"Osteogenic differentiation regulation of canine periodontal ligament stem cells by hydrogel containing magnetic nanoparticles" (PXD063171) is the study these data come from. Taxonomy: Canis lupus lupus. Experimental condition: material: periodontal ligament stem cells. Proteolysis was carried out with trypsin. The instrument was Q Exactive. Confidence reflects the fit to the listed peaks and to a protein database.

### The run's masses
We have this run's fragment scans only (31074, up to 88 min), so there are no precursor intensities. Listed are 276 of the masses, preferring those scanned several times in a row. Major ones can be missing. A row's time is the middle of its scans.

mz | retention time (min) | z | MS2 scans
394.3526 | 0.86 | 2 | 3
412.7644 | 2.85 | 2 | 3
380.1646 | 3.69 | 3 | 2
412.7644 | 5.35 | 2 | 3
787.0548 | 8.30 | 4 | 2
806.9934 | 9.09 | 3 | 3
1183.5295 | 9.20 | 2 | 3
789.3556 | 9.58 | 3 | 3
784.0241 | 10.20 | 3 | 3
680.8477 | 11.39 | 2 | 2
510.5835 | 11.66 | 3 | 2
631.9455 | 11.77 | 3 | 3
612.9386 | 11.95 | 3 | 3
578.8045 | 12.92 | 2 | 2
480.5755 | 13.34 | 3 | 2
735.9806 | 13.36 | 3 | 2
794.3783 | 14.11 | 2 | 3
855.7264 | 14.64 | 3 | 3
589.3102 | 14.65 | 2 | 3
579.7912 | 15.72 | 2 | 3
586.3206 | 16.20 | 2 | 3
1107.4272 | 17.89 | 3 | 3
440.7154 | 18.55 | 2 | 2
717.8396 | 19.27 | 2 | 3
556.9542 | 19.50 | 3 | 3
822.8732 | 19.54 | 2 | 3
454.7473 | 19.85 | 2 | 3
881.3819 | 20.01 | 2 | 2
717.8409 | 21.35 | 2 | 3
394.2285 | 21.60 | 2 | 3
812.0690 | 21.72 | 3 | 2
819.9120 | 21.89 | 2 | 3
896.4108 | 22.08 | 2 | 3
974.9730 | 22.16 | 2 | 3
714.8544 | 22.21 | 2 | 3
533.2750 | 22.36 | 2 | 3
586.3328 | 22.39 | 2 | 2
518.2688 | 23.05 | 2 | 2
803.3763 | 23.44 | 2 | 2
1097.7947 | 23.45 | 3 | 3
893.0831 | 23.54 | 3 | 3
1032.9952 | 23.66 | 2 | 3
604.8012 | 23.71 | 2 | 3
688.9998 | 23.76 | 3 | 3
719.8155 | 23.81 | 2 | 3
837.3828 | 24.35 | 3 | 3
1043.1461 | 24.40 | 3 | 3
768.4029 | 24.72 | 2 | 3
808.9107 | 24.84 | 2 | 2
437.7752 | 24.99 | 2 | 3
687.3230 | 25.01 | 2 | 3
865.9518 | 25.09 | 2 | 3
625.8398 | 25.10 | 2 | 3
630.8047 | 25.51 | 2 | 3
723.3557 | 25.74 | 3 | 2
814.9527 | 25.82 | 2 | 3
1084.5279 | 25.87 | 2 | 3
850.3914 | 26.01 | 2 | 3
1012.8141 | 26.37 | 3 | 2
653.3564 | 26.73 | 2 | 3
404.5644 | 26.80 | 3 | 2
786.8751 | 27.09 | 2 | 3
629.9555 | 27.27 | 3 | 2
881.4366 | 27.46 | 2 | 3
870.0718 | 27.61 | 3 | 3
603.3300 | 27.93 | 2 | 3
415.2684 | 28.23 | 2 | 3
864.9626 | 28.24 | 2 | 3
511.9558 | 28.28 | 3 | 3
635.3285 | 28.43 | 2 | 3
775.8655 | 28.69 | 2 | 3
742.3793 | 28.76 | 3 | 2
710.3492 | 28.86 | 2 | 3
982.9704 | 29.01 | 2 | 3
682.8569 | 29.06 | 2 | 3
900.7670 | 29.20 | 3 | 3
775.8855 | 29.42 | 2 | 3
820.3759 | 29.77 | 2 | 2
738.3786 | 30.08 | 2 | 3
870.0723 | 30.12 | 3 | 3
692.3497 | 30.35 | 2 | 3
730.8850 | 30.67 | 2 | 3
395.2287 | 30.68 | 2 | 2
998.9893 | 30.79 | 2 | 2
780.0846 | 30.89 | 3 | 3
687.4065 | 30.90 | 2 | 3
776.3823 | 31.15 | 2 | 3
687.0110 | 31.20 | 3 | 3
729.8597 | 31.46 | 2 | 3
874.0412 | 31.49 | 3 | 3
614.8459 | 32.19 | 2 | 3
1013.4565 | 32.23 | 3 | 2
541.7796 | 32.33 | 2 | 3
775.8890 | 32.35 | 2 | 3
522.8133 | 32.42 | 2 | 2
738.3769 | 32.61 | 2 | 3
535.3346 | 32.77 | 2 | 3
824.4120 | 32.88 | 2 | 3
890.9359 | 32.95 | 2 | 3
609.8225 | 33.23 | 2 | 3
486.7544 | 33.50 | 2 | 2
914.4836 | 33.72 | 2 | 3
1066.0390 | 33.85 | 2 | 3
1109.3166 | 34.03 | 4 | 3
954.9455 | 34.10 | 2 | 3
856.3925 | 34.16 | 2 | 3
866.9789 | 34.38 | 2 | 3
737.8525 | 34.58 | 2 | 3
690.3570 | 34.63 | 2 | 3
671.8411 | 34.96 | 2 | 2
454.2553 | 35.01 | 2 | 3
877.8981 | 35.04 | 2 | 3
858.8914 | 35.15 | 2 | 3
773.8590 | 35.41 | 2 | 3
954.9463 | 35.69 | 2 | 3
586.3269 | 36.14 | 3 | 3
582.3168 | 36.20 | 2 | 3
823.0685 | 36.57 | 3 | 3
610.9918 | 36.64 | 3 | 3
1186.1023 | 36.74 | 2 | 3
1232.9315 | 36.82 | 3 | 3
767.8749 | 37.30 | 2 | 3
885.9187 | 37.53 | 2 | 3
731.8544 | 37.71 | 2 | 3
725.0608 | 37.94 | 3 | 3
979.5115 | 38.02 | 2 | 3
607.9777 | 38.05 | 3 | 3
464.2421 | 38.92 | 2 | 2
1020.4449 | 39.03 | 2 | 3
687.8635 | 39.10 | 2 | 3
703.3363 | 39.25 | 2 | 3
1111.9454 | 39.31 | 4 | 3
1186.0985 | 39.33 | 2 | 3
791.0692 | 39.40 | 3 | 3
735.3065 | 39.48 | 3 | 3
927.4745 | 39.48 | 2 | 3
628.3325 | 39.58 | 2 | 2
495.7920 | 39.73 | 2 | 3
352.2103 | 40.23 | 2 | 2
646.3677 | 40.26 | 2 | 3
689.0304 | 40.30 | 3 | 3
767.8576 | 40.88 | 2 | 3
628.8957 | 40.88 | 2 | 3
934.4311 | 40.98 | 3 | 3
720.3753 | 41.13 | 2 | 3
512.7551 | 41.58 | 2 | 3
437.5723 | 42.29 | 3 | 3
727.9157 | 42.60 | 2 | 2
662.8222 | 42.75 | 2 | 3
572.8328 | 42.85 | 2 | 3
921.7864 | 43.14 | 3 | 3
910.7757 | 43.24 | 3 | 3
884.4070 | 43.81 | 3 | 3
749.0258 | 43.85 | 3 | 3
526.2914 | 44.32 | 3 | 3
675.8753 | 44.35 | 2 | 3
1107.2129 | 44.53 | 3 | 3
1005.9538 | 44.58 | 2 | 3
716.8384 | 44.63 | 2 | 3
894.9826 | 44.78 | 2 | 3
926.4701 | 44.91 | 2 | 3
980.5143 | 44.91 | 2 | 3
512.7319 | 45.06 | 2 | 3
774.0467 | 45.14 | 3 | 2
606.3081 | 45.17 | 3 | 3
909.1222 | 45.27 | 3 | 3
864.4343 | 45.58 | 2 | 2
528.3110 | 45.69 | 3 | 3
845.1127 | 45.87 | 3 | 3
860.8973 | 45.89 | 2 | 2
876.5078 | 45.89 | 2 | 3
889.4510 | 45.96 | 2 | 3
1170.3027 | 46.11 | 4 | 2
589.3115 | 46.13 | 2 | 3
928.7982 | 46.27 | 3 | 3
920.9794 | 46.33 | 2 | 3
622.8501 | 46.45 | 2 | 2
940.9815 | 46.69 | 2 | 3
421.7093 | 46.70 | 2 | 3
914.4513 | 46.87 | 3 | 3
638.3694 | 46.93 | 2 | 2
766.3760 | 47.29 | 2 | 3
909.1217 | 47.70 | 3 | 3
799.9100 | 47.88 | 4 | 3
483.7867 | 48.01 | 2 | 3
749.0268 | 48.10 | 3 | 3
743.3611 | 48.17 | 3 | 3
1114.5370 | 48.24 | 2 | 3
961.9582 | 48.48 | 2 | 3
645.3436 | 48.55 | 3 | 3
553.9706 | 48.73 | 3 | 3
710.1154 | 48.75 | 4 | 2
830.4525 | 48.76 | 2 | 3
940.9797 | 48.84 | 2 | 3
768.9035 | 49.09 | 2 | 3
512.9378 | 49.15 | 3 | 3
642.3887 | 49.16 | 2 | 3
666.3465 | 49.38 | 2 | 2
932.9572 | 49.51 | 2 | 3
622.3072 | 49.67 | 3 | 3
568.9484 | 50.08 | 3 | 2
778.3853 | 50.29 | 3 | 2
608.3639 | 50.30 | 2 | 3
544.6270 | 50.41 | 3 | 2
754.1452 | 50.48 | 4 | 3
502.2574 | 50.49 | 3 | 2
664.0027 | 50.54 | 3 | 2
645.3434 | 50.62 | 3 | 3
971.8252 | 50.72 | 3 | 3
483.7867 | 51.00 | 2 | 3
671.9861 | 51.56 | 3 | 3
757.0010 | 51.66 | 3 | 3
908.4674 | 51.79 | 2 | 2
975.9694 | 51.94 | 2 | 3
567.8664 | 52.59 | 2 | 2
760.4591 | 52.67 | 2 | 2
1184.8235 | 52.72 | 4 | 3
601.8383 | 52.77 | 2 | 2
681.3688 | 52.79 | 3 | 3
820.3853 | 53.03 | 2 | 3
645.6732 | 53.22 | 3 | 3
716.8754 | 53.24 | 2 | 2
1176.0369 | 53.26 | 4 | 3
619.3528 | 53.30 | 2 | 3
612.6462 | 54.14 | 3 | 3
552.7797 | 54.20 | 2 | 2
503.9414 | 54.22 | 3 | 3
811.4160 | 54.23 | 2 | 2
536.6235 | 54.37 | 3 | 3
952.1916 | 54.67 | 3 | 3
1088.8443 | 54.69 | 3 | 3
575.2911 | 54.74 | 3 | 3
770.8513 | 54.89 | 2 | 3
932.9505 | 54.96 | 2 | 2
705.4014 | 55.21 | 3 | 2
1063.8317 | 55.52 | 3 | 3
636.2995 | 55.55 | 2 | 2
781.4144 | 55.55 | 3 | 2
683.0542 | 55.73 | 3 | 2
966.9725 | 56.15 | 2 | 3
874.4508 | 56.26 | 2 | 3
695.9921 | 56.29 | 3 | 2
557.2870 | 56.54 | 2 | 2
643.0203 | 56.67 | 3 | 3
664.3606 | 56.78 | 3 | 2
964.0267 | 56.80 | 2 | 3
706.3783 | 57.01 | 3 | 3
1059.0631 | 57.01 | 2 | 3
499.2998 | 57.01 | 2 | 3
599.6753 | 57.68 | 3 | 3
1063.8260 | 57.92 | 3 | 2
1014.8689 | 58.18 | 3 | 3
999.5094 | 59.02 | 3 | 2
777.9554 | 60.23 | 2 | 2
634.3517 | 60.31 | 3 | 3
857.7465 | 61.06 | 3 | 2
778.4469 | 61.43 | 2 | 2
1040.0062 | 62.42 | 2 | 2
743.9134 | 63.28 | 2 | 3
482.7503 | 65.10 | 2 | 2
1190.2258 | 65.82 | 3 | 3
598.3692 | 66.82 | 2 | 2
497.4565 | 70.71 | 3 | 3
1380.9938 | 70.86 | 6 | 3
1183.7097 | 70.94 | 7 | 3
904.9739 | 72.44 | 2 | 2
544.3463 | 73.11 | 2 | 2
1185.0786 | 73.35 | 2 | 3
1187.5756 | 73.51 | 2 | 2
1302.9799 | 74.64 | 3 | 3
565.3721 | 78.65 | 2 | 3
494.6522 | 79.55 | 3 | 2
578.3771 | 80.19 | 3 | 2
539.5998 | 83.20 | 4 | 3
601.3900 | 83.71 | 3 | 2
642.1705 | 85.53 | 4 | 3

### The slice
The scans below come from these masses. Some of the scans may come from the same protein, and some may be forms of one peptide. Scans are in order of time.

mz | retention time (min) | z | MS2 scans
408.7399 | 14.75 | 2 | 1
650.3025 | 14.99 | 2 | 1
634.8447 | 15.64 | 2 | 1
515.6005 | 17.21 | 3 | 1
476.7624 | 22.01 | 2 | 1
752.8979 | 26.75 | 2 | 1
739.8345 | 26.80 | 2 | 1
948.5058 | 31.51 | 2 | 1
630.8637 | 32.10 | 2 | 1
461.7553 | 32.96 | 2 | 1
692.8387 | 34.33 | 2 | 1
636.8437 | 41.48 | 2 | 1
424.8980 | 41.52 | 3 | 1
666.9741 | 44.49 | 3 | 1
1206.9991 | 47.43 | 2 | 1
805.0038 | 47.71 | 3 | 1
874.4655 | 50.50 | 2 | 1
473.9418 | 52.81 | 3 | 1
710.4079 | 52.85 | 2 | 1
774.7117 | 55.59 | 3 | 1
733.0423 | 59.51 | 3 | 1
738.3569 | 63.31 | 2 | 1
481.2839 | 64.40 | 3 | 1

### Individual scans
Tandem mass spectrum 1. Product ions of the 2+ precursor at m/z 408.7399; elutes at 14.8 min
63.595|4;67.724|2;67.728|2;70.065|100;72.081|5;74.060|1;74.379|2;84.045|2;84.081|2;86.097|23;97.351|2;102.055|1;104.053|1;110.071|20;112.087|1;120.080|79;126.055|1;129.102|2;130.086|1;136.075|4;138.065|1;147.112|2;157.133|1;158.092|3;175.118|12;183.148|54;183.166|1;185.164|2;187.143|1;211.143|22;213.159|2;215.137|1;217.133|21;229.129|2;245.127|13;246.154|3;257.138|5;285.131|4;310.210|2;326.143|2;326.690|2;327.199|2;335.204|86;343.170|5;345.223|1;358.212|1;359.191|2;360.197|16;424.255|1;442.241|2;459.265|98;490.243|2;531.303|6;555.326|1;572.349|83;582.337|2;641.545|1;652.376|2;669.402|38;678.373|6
Proposed sequence: FPIVNAR (confident)
From: Transferrin receptor protein 1 (TFRC, Q9GLD3)
Labelled peaks:
y1	175.118
y2	246.154
y3	360.197
y4	459.265
y5	572.349
y6	669.402
y6^2+	335.204
b2	245.127
b3	358.212
y1-NH3	158.092
y2-NH3	229.129
y3-NH3	343.170
y4-NH3	442.241
y5-NH3	555.326
y6-NH3	652.376
y6-NH3^2+	326.690
a2	217.133
internal-PI-CO	183.148
internal-IV-CO	185.164
internal-PI	211.143
internal-IV	213.159
internal-PIV	310.210
internal-IVN	327.199
internal-PIVN	424.255
immonium P	70.065
immonium V	72.081
immonium L/I	86.097
immonium R-NH3	112.087
immonium F	120.080

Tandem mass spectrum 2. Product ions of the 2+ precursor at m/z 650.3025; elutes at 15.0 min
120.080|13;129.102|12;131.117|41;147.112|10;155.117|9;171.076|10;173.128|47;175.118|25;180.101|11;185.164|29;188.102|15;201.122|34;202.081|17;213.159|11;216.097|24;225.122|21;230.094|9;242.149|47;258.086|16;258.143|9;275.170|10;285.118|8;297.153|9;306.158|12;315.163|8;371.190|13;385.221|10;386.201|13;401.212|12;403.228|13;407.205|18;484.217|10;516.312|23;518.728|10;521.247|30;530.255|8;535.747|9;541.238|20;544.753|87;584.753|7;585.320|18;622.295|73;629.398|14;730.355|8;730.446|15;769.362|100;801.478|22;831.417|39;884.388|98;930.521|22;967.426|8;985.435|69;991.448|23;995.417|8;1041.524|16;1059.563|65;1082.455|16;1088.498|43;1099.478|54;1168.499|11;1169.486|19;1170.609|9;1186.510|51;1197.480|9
Proposed sequence: LSNTDFTNTMR (confident)
From: Transferrin receptor protein 1 (TFRC, Q9GLD3)
Labelled peaks:
y1	175.118
y2	306.158
y3	407.205
y4	521.247
y5	622.295
y6	769.362
y7	884.388
y8	985.435
y9	1099.478
y10	1186.510
b2	201.122
b3	315.163
y8-H2O	967.426
y8-H2O^2+	484.217
y9-NH3	1082.455
y9-H2O^2+	541.238
y10-H2O	1168.499
y10-NH3	1169.486
y10-H2O^2+	584.753
b3-H2O	297.153
a2	173.128
internal-NT-CO	188.102
internal-SN	202.081
internal-NT	216.097
immonium F	120.080

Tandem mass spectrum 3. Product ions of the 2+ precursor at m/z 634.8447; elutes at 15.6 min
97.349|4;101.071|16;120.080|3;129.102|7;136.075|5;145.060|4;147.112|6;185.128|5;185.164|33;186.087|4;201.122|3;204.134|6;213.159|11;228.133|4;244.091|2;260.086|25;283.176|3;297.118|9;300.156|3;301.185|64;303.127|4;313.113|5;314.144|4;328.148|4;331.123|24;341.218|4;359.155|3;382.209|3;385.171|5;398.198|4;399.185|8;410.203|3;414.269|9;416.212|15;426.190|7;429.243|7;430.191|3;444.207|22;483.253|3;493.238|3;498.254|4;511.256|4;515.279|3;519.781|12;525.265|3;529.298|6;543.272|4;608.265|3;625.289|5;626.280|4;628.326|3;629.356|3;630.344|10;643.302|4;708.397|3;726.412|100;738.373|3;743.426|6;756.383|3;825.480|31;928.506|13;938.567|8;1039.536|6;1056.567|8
Proposed sequence: SGDALVPTVQGPK (fairly confident)
From: Protein disulfide-isomerase TMX3 (TMX3, A0A8I3MET0)
Labelled peaks:
y1	147.112
y3	301.185
y4	429.243
y6	629.356
y7	726.412
y8	825.480
y9	938.567
b2	145.060
b3	260.086
b4	331.123
b5	444.207
b6	543.272
y1-H2O	129.102
y3-H2O	283.176
y7-H2O	708.397
b4-H2O	313.113
b6-H2O	525.265
a4	303.127
a5	416.212
a6	515.279
internal-AL	185.128
internal-QG	186.087
internal-TV	201.122
internal-VQ	228.133
internal-GDA	244.091
internal-DAL	300.156
internal-VQGP	382.209
internal-PTVQG	483.253
immonium Q	101.071
Apparently also in the isolation window: LVQGQLTDIPGK, charge 2, m/z 634.87; its peaks: y2 204.134, b2 213.159, b3 341.218, y4 414.269, y5 529.298, y6 630.344, y7 743.426, y9 928.506, y10 1056.567

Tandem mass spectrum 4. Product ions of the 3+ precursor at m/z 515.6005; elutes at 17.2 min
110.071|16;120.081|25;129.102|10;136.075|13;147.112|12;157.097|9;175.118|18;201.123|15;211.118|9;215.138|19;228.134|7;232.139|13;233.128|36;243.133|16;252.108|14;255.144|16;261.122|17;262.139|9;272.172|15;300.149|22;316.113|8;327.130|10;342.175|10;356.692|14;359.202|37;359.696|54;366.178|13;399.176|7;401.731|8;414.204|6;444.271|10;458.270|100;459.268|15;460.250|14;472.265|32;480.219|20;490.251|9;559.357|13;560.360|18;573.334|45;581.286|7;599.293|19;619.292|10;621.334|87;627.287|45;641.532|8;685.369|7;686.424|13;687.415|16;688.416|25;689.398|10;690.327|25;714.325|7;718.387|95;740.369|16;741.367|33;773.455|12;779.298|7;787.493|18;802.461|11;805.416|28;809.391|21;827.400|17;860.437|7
Proposed sequence: VEHNFLSPYVSPR (confident)
From: Transferrin receptor protein 1 (TFRC, Q9GLD3)
Labelled peaks:
y1	175.118
y2	272.172
y3	359.202
y4	458.270
y5	621.334
y6	718.387
y6^2+	359.696
y7	805.416
b3	366.178
b4	480.219
b5	627.287
b6	740.369
b7	827.400
b7^2+	414.204
y2-NH3	255.144
y3-NH3	342.175
b7-H2O	809.391
a2	201.123
a5	599.293
internal-PY-CO	233.128
internal-HN	252.108
internal-PY	261.122
internal-HNF	399.176
immonium H	110.071
immonium F	120.081
immonium Y	136.075

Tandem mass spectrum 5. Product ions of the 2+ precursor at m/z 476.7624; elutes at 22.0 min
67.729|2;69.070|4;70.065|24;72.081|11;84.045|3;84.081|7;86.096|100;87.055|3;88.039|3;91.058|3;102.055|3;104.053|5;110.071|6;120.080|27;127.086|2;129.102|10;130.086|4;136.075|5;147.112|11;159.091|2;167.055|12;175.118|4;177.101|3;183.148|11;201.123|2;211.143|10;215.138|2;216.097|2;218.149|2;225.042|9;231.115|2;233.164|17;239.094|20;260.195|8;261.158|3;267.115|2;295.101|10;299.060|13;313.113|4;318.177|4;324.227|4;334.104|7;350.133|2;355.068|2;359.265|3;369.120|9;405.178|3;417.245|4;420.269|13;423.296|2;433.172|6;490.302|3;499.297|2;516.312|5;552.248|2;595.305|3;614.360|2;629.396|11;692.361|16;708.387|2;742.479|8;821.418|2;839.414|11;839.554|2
Proposed sequence: IFSDMVLK (confident)
From: Transferrin receptor protein 1 (TFRC, Q9GLD3)
Labelled peaks:
y1	147.112
y2	260.195
y3	359.265
y4	490.302
y6	692.361
b2	261.158
y1-H2O	129.102
y1-NH3	130.086
y7-H2O	821.418
a2	233.164
internal-MV	231.115
internal-SDM	334.104
internal-FSD	350.133
internal-SDMV	433.172
immonium V	72.081
immonium K-NH3	84.081
immonium L/I	86.096
immonium D	88.039
immonium M	104.053
immonium F	120.080
Apparently also in the isolation window: IPLLVVGNK, charge 2, m/z 476.81; its peaks: b2 211.143, y3 318.177, b3 324.227, y4 417.245, y5 516.312, y6 629.396, y7 742.479

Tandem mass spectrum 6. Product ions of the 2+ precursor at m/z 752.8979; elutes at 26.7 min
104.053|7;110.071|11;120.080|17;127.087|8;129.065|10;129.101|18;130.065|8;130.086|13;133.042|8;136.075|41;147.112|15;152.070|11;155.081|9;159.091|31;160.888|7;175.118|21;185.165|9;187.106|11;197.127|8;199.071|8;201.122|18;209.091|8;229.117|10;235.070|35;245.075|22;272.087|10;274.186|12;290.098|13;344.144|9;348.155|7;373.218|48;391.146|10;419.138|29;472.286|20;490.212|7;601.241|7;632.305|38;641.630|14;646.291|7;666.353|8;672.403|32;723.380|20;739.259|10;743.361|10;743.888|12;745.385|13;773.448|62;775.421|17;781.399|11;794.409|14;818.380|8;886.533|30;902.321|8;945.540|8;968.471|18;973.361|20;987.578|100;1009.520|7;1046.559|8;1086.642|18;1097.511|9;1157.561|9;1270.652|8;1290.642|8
Proposed sequence: SSDEVTLTSIVPTR (confident)
From: Protein kinase C and casein kinase substrate in neurons 3 (PACSIN3, A0A8C0PLA9)
Labelled peaks:
y1	175.118
y3	373.218
y4	472.286
y6	672.403
y7	773.448
y8	886.533
y9	987.578
y10	1086.642
b3	290.098
b4	419.138
b3-H2O	272.087
b6-H2O	601.241
a4	391.146
p-H2O^2+	743.888
internal-DEV	344.144

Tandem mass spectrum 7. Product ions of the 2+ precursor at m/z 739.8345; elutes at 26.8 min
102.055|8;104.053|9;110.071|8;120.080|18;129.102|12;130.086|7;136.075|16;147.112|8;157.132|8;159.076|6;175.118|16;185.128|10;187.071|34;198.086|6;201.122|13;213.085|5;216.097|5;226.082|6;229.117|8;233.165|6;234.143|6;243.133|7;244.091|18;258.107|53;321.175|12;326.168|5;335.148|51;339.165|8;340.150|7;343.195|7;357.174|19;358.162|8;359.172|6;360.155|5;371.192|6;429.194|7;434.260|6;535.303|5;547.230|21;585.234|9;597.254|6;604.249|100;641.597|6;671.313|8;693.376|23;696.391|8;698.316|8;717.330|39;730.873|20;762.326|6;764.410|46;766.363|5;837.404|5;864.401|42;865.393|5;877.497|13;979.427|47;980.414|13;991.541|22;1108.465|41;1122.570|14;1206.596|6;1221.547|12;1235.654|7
Proposed sequence: GEALEDFIGPDC[Carbamidomethyl]R (confident)
From: Transport and Golgi organization protein 1 homolog (MIA3, A0A8C0YZV3)
Labelled peaks:
y1	175.118
y2	335.148
y4	547.230
y5	604.249
y6	717.330
y6^2+	359.172
y7	864.401
y8	979.427
y9	1108.465
y10	1221.547
b2	187.071
b3	258.107
b4	371.192
b7	762.326
b6-H2O	597.254
a2	159.076
a4	343.195
internal-AL-CO	157.132
internal-AL	185.128
internal-PD	213.085
internal-LE	243.133
internal-LED-H2O	340.150
internal-LED	358.162
internal-ALED	429.194
immonium E	102.055
immonium F	120.080
Apparently also in the isolation window: QDLMNIAGTTLSSK, charge 2, m/z 739.88; its peaks: y1 147.112, y2 234.143, b2 244.091, y3 321.175, b3 357.174, y4 434.260, y5 535.303, y7 693.376, y8 764.410, y9 877.497, y10 991.541, y12 1235.654

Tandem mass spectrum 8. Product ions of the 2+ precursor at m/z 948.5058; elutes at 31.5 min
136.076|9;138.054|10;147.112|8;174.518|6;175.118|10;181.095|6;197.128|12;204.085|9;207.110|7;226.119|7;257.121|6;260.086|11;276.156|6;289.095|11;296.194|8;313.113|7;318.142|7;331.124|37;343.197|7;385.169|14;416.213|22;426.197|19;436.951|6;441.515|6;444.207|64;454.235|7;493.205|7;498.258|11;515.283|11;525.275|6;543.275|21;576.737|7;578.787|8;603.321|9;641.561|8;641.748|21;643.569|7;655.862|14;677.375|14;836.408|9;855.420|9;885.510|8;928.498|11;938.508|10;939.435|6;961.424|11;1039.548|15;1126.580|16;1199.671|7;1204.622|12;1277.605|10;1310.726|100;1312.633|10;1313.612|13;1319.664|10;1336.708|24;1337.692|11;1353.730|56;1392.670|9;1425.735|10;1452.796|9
Proposed sequence: SGDALVPTVQGPK[Carbamyl]DVLEK (tentative)
From: Protein disulfide-isomerase TMX3 (TMX3, A0A8I3MET0), if the peptide is right
Labelled peaks:
y1	147.112
y2	276.156
y8	928.498
y12	1353.730
y12^2+	677.375
y13	1452.796
b3	260.086
b4	331.124
b5	444.207
b6	543.275
y9-NH3	1039.548
y12-NH3	1336.708
b4-H2O	313.113
b5-H2O	426.197
a5	416.213
a6	515.283

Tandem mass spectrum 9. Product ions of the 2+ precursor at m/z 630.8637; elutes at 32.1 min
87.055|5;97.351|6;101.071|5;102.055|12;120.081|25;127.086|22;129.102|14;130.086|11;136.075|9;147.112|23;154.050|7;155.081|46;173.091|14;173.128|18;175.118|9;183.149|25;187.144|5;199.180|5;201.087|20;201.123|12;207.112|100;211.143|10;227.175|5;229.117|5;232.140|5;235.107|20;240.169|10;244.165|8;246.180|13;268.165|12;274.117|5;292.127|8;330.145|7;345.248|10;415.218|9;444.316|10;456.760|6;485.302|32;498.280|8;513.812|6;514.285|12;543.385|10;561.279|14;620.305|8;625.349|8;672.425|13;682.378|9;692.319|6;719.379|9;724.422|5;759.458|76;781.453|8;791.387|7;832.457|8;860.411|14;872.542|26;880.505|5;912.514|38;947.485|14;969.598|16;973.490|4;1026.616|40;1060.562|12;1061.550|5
Proposed sequence: SFGPISEVVVVK (confident)
From: RNA-binding protein 3 (RBM3, A0A8I3PWB3)
Labelled peaks:
y1	147.112
y2	246.180
y3	345.248
y4	444.316
y5	543.385
y6	672.425
y7	759.458
y8	872.542
y9	969.598
y9^2+	485.302
y10	1026.616
y10^2+	513.812
b2	235.107
b3	292.127
y1-H2O	129.102
y1-NH3	130.086
b3-H2O	274.117
a2	207.112
internal-GP-CO	127.086
internal-GP	155.081
internal-IS-CO	173.128
internal-PI-CO	183.149
internal-IS	201.123
internal-PI	211.143
internal-EV	229.117
internal-GPI	268.165
internal-SEVV	415.218
immonium E	102.055
immonium F	120.081
Apparently also in the isolation window: AEIDLVC[Carbamidomethyl]ELAK, charge 2, m/z 630.83; its peaks: b2 201.087, y5 620.305, y7 832.457, y8 947.485, y9 1060.562

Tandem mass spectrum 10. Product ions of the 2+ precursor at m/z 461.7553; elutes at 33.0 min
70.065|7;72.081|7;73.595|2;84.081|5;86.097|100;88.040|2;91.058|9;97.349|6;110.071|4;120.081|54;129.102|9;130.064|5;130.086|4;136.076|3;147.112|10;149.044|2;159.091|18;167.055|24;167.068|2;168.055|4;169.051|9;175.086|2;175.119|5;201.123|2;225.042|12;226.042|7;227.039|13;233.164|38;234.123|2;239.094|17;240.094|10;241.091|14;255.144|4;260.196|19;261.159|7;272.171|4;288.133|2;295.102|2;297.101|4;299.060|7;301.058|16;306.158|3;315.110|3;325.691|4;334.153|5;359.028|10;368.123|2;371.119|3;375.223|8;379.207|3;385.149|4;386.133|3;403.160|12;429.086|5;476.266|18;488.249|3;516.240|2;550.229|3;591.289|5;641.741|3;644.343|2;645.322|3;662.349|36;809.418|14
Proposed sequence: LFWTDLK (confident)
From: Transferrin receptor protein 1 (TFRC, Q9GLD3)
Labelled peaks:
y1	147.112
y2	260.196
y3	375.223
y4	476.266
y5	662.349
y6	809.418
b2	261.159
y1-H2O	129.102
y1-NH3	130.086
y5-H2O	644.343
y5-NH3	645.322
a2	233.164
internal-WT	288.133
internal-FW-CO	306.158
internal-FW	334.153
internal-WTD-H2O	385.149
internal-WTD	403.160
internal-WTDL	516.240
internal-FWTD	550.229
immonium K-NH3	84.081
immonium L/I	86.097
immonium D	88.040
immonium F	120.081
immonium W	159.091

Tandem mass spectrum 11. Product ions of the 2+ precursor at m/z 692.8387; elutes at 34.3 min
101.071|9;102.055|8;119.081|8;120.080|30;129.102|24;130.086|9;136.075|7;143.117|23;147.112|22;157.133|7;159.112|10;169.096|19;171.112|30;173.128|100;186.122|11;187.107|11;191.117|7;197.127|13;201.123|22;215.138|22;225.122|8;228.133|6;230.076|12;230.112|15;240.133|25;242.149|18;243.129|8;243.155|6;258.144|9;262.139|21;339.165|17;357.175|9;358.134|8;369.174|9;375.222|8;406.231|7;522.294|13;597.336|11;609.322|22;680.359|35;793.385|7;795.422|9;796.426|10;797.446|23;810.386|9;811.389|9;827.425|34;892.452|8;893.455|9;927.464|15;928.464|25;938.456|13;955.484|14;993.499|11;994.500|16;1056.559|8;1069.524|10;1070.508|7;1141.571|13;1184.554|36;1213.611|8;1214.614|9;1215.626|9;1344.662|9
Proposed sequence: SLNDQFASFIDK (confident)
From: Keratin 4 (KRT4, A0A8C0NYS3) (or a close relative)
Labelled peaks:
y1	147.112
y2	262.139
y3	375.222
y4	522.294
y5	609.322
y6	680.359
y7	827.425
y8	955.484
y9	1070.508
y10	1184.554
b2	201.123
y1-H2O	129.102
y1-NH3	130.086
y8-NH3	938.456
a2	173.128
internal-NDQ	358.134
immonium Q	101.071
immonium F	120.080

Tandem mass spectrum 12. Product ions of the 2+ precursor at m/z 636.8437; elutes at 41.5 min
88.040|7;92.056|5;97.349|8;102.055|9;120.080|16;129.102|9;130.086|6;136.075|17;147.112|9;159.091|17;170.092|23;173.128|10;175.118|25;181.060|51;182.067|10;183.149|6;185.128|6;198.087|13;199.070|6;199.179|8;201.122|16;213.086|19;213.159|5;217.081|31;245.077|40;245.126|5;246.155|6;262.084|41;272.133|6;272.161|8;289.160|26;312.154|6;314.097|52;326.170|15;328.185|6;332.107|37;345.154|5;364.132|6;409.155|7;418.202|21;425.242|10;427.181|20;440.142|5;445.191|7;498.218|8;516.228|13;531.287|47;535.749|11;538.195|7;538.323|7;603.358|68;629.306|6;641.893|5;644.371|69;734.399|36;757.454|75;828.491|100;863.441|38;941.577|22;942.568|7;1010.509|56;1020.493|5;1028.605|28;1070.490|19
Proposed sequence: DESLALLIENR (confident)
From: Transferrin receptor protein 1 (TFRC, Q9GLD3)
Labelled peaks:
y1	175.118
y2	289.160
y3	418.202
y4	531.287
y5	644.371
y6	757.454
y7	828.491
y8	941.577
y9	1028.605
b2	245.077
b3	332.107
b4	445.191
b5	516.228
b6	629.306
y2-NH3	272.133
b3-H2O	314.097
b4-H2O	427.181
b5-H2O	498.218
a1	88.040
a2	217.081
internal-SL-CO	173.128
internal-LA	185.128
internal-SL	201.122
internal-SLA	272.161
immonium E	102.055
Apparently also in the isolation window: NM[Oxidation]FEMPFLAR, charge 2, m/z 636.30; its peaks: y2 246.155, b2 262.084, b3 409.155, b4 538.195, y5 603.358, y6 734.399, y7 863.441, y8 1010.509

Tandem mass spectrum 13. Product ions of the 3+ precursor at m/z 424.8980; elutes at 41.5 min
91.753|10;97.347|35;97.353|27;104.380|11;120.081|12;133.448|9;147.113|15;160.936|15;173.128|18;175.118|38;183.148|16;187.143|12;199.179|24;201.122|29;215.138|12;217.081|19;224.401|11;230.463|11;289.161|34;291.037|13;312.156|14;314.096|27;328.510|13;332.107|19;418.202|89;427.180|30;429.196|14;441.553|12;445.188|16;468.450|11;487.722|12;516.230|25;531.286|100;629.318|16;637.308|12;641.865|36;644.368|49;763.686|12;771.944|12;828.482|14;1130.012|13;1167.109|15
The same neutral mass as scan 12, in a different charge state and at about the same time. Recurring here: that scan's b4, b5, y1, y2, y3, y4, y5 and y7.
Proposed sequence: DESLALLIENR (confident)
From: Transferrin receptor protein 1 (TFRC, Q9GLD3)
Labelled peaks:
y1	175.118
y2	289.161
y3	418.202
y4	531.286
y5	644.368
y7	828.482
b3	332.107
b4	445.188
b5	516.230
b3-H2O	314.096
b4-H2O	427.180
a2	217.081
internal-SL-CO	173.128
internal-SL	201.122

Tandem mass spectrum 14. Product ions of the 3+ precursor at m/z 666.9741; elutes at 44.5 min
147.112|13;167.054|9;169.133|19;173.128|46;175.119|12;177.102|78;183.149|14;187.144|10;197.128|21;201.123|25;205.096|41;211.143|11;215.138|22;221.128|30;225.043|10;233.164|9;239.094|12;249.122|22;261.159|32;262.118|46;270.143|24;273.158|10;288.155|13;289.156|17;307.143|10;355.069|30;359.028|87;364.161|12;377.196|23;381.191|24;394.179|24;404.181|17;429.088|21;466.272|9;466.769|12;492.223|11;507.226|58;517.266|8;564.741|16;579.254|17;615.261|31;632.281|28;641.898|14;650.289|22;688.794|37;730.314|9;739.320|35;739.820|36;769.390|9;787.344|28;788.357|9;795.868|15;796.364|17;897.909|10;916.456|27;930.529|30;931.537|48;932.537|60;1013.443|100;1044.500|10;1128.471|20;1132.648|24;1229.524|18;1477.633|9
Proposed sequence: GFGFITFTDPEHASDAMR (confident)
From: RNA-binding protein 3 (RBM3, A0A8I3PWB3)
Labelled peaks:
y1	175.119
y3	377.196
y4	492.223
y5	579.254
y6	650.289
y7	787.344
y7^2+	394.179
y9	1013.443
y9^2+	507.226
y10	1128.471
y10^2+	564.741
y11	1229.524
y11^2+	615.261
y12^2+	688.794
y13	1477.633
y13^2+	739.320
y14^2+	795.868
y16^2+	897.909
b2	205.096
b3	262.118
y6-H2O	632.281
y13-H2O^2+	730.314
a2	177.102
internal-IT-CO	187.144
internal-IT-H2O	197.128
internal-IT	215.138
internal-TF-CO	221.128
internal-FI-CO	233.164
internal-TF	249.122
internal-FI	261.159
internal-PEH	364.161
y13^2+ M+1	739.820
y14^2+ M+1	796.364

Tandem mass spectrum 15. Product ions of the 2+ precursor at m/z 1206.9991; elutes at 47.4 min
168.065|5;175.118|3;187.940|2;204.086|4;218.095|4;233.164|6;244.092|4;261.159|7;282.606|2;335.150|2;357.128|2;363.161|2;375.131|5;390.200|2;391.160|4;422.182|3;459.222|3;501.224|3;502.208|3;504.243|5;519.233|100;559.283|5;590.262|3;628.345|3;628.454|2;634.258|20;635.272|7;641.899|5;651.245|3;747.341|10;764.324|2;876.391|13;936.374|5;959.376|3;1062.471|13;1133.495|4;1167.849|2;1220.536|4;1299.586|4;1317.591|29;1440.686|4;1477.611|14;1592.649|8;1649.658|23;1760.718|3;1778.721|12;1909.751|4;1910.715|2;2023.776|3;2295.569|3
Proposed sequence: LFENMEGDC[Carbamidomethyl]PSAWEIDPSC[Carbamidomethyl]R (confident)
From: Transferrin receptor protein 1 (TFRC, Q9GLD3)
Labelled peaks:
y1	175.118
y2	335.150
y3	422.182
y4	519.233
y5	634.258
y6	747.341
y7	876.391
y8	1062.471
y9	1133.495
y10	1220.536
y11	1317.591
y12	1477.611
y13	1592.649
y14	1649.658
y15	1778.721
y16	1909.751
y17	2023.776
b2	261.159
b3	390.200
b4	504.243
b6	764.324
b8	936.374
y4-H2O	501.224
y4-NH3	502.208
y11-H2O	1299.586
y15-H2O	1760.718
a2	233.164
internal-EN	244.092
internal-ENM	375.131
internal-FEN	391.160

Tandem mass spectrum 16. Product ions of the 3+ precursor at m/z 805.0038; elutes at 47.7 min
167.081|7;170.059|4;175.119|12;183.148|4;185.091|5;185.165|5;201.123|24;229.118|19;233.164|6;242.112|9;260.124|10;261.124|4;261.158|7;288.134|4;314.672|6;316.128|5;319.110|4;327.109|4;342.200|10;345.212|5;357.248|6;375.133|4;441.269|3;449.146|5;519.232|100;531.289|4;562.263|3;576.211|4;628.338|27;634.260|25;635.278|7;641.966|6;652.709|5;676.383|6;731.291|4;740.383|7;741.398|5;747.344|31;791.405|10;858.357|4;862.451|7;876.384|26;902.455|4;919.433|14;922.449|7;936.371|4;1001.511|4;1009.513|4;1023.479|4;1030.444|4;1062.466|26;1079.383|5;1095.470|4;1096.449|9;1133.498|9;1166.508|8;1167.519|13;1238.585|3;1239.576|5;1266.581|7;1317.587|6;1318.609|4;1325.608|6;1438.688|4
The same neutral mass as scan 15, at another charge and at about the same time. Recurring here: scan 15's y1, y4, y5, y6, y7, y8, y9 and y11.
Proposed sequence: LFENMEGDC[Carbamidomethyl]PSAWEIDPSC[Carbamidomethyl]R (confident)
From: Transferrin receptor protein 1 (TFRC, Q9GLD3)
Labelled peaks:
y1	175.119
y4	519.232
y4^2+	260.124
y5	634.260
y6	747.344
y7	876.384
y8	1062.466
y9	1133.498
y11	1317.587
b2	261.158
b5	635.278
b8	936.371
b9-NH3	1079.383
a2	233.164
internal-PS-H2O	167.081
internal-PS	185.091
internal-ID-CO	201.123
internal-ID	229.118
internal-WE-CO	288.134
internal-WE	316.128
internal-ENM	375.133

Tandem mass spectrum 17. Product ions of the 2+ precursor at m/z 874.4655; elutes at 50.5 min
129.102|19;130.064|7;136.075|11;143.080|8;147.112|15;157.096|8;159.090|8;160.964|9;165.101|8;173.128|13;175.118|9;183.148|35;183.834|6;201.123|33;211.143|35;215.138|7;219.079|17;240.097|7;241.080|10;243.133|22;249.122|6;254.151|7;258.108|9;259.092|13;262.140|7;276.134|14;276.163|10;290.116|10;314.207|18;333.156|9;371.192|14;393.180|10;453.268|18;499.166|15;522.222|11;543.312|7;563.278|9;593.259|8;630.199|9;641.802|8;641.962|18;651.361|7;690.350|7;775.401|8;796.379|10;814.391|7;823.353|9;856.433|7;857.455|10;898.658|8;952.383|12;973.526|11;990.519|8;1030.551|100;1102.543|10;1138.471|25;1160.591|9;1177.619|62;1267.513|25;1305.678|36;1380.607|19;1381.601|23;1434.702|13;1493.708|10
Proposed sequence: SLLEQFGVPLTGTETR (confident)
From: Nuclease EXOG, mitochondrial (EXOG, A0A8C0T3T9)
Labelled peaks:
y1	175.118
y2	276.163
y5	563.278
y9	973.526
y10	1030.551
y11	1177.619
y12	1305.678
b2	201.123
b3	314.207
b7	775.401
y11-NH3	1160.591
a2	173.128
internal-GVP	254.151
internal-QFG	333.156
internal-LEQ	371.192

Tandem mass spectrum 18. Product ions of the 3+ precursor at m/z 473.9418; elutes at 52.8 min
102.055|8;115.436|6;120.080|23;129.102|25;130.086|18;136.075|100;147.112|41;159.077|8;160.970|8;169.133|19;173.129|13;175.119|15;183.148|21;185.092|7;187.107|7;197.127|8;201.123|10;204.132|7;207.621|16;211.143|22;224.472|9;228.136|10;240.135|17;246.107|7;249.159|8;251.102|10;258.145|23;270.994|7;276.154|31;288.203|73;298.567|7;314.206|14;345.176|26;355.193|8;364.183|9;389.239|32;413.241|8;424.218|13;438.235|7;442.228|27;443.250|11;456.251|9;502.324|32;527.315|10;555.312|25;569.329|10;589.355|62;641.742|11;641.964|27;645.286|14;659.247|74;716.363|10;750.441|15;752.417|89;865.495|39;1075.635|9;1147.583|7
Proposed sequence: VSASPLLYSLLEK (confident)
From: Transferrin receptor protein 1 (TFRC, Q9GLD3)
Labelled peaks:
y1	147.112
y2	276.154
y3	389.239
y4	502.324
y5	589.355
y6	752.417
y7	865.495
y9	1075.635
b2	187.107
b3	258.145
b4	345.176
b5	442.228
b6	555.312
y1-H2O	129.102
y1-NH3	130.086
b3-H2O	240.135
b5-H2O	424.218
a6	527.315
internal-SA	159.077
internal-SL-CO	173.129
internal-PL-CO	183.148
internal-SP	185.092
internal-SL	201.123
internal-PL	211.143
internal-SAS	246.107
internal-YS	251.102
internal-SLL	314.206
internal-LYS	364.183
internal-SLLE	443.250
immonium E	102.055
immonium Y	136.075

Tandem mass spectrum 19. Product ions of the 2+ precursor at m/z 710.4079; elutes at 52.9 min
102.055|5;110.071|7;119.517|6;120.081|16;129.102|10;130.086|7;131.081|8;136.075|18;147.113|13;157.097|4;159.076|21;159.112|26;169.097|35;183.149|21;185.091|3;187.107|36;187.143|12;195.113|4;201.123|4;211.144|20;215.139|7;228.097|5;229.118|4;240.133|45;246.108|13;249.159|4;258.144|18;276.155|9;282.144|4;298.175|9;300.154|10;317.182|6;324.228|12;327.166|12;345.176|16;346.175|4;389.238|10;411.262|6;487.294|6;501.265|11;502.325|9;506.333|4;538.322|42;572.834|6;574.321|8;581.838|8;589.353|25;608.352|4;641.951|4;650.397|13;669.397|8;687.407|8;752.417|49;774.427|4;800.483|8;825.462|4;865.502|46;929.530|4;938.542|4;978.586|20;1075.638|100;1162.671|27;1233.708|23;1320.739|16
Same neutral mass as scan 18, at another charge and at about the same time. The peaks in common include that scan's y1, y2, y3, y4, y5, y6, y7 and y9.
Proposed sequence: VSASPLLYSLLEK (confident)
From: Transferrin receptor protein 1 (TFRC, Q9GLD3)
Labelled peaks:
y1	147.113
y2	276.155
y3	389.238
y4	502.325
y5	589.353
y6	752.417
y7	865.502
y8	978.586
y9	1075.638
y9^2+	538.322
y10	1162.671
y10^2+	581.838
y11	1233.708
y12	1320.739
b2	187.107
b3	258.144
b4	345.176
y1-H2O	129.102
y1-NH3	130.086
y10-H2O^2+	572.834
y11-H2O^2+	608.352
b2-H2O	169.097
b3-H2O	240.133
b4-H2O	327.166
a2	159.112
a4	317.182
internal-SA-CO	131.081
internal-SP-CO	157.097
internal-SA	159.076
internal-PL-CO	183.149
internal-SP	185.091
internal-SL	201.123
internal-PL	211.144
internal-SAS-H2O	228.097
internal-SAS	246.108
internal-SPL	298.175
internal-PLL	324.228
internal-SPLL	411.262
internal-PLLY	487.294
internal-PLLYS	574.321
internal-PLLYSL	687.407
immonium E	102.055
immonium Y	136.075

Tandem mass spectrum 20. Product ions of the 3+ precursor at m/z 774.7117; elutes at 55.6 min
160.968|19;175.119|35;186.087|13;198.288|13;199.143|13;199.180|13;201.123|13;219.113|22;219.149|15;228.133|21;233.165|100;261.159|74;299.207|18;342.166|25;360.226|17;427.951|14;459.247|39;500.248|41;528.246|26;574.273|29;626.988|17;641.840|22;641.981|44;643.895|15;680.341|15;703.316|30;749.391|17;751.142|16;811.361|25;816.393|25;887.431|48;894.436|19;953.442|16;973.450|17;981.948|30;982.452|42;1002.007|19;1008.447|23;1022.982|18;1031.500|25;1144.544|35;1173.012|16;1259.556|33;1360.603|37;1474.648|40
Proposed sequence: LFVGGLNFNTDEQALEDHFR (confident)
From: RNA-binding protein 3 (RBM3, A0A8I3PWB3)
Labelled peaks:
y1	175.119
y3	459.247
y4	574.273
y5	703.316
y6	816.393
y7	887.431
y9	1144.544
y10	1259.556
y11	1360.603
y12	1474.648
y13^2+	811.361
y16^2+	953.442
y17^2+	981.948
y18^2+	1031.500
b2	261.159
b3	360.226
y17-NH3^2+	973.450
y18-NH3^2+	1022.982
a2	233.165
internal-LN	228.133
y17^2+ M+1	982.452

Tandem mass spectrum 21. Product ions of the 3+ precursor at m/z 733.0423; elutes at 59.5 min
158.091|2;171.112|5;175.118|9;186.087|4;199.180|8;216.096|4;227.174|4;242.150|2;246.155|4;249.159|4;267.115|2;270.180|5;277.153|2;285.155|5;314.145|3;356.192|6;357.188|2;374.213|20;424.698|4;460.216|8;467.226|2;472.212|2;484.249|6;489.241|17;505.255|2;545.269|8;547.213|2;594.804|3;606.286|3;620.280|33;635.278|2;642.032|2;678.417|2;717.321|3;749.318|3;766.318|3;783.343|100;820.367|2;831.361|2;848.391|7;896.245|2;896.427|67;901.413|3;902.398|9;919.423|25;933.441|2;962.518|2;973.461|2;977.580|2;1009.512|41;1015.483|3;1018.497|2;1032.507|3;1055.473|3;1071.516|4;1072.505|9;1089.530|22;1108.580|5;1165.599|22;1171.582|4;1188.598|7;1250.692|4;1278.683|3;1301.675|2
Proposed sequence: VANAQSYNALGVLIYMDQAR (confident)
From: Transferrin receptor protein 1 (TFRC, Q9GLD3)
Labelled peaks:
y1	175.118
y2	246.155
y3	374.213
y4	489.241
y5	620.280
y6	783.343
y7	896.427
y8	1009.512
y8^2+	505.255
y9	1108.580
y10	1165.599
y11	1278.683
b2	171.112
b3	285.155
b4	356.192
b5	484.249
b8	848.391
b9	919.423
b10	1032.507
b11	1089.530
b12	1188.598
b13	1301.675
y1-NH3	158.091
y3-NH3	357.188
y4-NH3	472.212
y6-NH3	766.318
b5-NH3	467.226
b7-NH3	717.321
b8-NH3	831.361
b9-H2O	901.413
b9-NH3	902.398
b10-NH3	1015.483
b11-H2O	1071.516
b11-NH3	1072.505
internal-AN	186.087
internal-LI-CO	199.180
internal-QS	216.096
internal-LI	227.174
internal-ALG	242.150
internal-IY-CO	249.159
internal-LGV	270.180
internal-IY	277.153
internal-NAQ	314.145

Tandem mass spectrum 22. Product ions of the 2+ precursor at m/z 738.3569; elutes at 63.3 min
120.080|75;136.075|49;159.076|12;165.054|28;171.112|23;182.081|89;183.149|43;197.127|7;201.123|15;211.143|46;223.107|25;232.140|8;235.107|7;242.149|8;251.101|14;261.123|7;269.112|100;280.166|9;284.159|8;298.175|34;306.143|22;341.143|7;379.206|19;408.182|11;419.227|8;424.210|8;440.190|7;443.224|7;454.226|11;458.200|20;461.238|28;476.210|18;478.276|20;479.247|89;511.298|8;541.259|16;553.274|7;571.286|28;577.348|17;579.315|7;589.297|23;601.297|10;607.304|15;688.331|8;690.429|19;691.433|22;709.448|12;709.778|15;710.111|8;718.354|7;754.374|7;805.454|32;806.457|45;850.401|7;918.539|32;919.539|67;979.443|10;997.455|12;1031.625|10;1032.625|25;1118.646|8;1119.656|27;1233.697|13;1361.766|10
Proposed sequence: SAFSTLFGGEPLSY (confident)
From: Transferrin receptor protein 1 (TFRC, Q9GLD3)
Labelled peaks:
y1	182.081
y2	269.112
y4	479.247
b2	159.076
b3	306.143
b6	607.304
b7	754.374
b10	997.455
y2-H2O	251.101
y4-H2O	461.238
b5-H2O	476.210
b6-H2O	589.297
b9-H2O	850.401
b10-H2O	979.443
a6	579.315
internal-PL-CO	183.149
internal-LS	201.123
internal-PL	211.143
internal-FS	235.107
internal-PLS-H2O	280.166
internal-PLS	298.175
internal-GGEP	341.143
internal-TLFG	419.227
immonium F	120.080
immonium Y	136.075

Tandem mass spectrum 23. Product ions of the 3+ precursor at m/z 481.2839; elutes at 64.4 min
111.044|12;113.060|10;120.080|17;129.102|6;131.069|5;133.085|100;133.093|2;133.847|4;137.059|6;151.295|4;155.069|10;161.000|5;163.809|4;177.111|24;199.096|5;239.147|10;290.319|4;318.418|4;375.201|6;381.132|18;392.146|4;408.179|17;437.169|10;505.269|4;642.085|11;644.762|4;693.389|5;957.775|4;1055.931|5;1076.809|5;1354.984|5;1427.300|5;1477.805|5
Proposed sequence: unknown

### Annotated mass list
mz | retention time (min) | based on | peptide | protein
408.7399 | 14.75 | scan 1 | FPIVNAR | TFRC
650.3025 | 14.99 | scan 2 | LSNTDFTNTMR | TFRC
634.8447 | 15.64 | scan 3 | SGDALVPTVQGPK | TMX3
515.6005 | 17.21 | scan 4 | VEHNFLSPYVSPR | TFRC
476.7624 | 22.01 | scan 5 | IFSDMVLK | TFRC
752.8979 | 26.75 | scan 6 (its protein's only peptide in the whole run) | SSDEVTLTSIVPTR | PACSIN3 (rests on one peptide)
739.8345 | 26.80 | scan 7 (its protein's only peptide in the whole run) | GEALEDFIGPDC[Carbamidomethyl]R | MIA3 (rests on one peptide)
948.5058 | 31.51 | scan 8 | SGDALVPTVQGPK[Carbamyl]DVLEK (only a guess) | TMX3, if the peptide is right
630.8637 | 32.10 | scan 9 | SFGPISEVVVVK | RBM3
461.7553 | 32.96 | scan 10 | LFWTDLK | TFRC
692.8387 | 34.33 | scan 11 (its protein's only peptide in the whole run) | SLNDQFASFIDK | KRT4 (or a close relative) (rests on one peptide)
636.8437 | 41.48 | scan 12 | DESLALLIENR | TFRC
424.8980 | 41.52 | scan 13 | DESLALLIENR | TFRC
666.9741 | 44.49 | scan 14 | GFGFITFTDPEHASDAMR | RBM3
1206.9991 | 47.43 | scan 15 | LFENMEGDC[Carbamidomethyl]PSAWEIDPSC[Carbamidomethyl]R | TFRC
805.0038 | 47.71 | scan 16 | LFENMEGDC[Carbamidomethyl]PSAWEIDPSC[Carbamidomethyl]R | TFRC
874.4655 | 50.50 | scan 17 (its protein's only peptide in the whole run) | SLLEQFGVPLTGTETR | EXOG (rests on one peptide)
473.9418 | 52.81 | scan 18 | VSASPLLYSLLEK | TFRC
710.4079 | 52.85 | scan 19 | VSASPLLYSLLEK | TFRC
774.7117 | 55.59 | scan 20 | LFVGGLNFNTDEQALEDHFR | RBM3
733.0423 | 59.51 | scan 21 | VANAQSYNALGVLIYMDQAR | TFRC
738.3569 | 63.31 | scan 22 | SAFSTLFGGEPLSY | TFRC
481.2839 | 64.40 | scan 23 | no label | -

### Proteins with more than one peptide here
- Scans 1, 2, 4, 5, 10, 12, 13, 15, 16, 18, 19, 21 and 22: 10 peptides of Transferrin receptor protein 1 (TFRC, Q9GLD3). These scans cover residues 7-20, 131-137, 144-154, 171-181, 278-304, 355-374, 442-449, 506-518 and 691-703 of its 770 residues.
- Scans 9, 14 and 20: 3 peptides of RNA-binding protein 3 (RBM3, A0A8I3PWB3). These scans cover residues 8-39 and 48-65 of its 166 residues.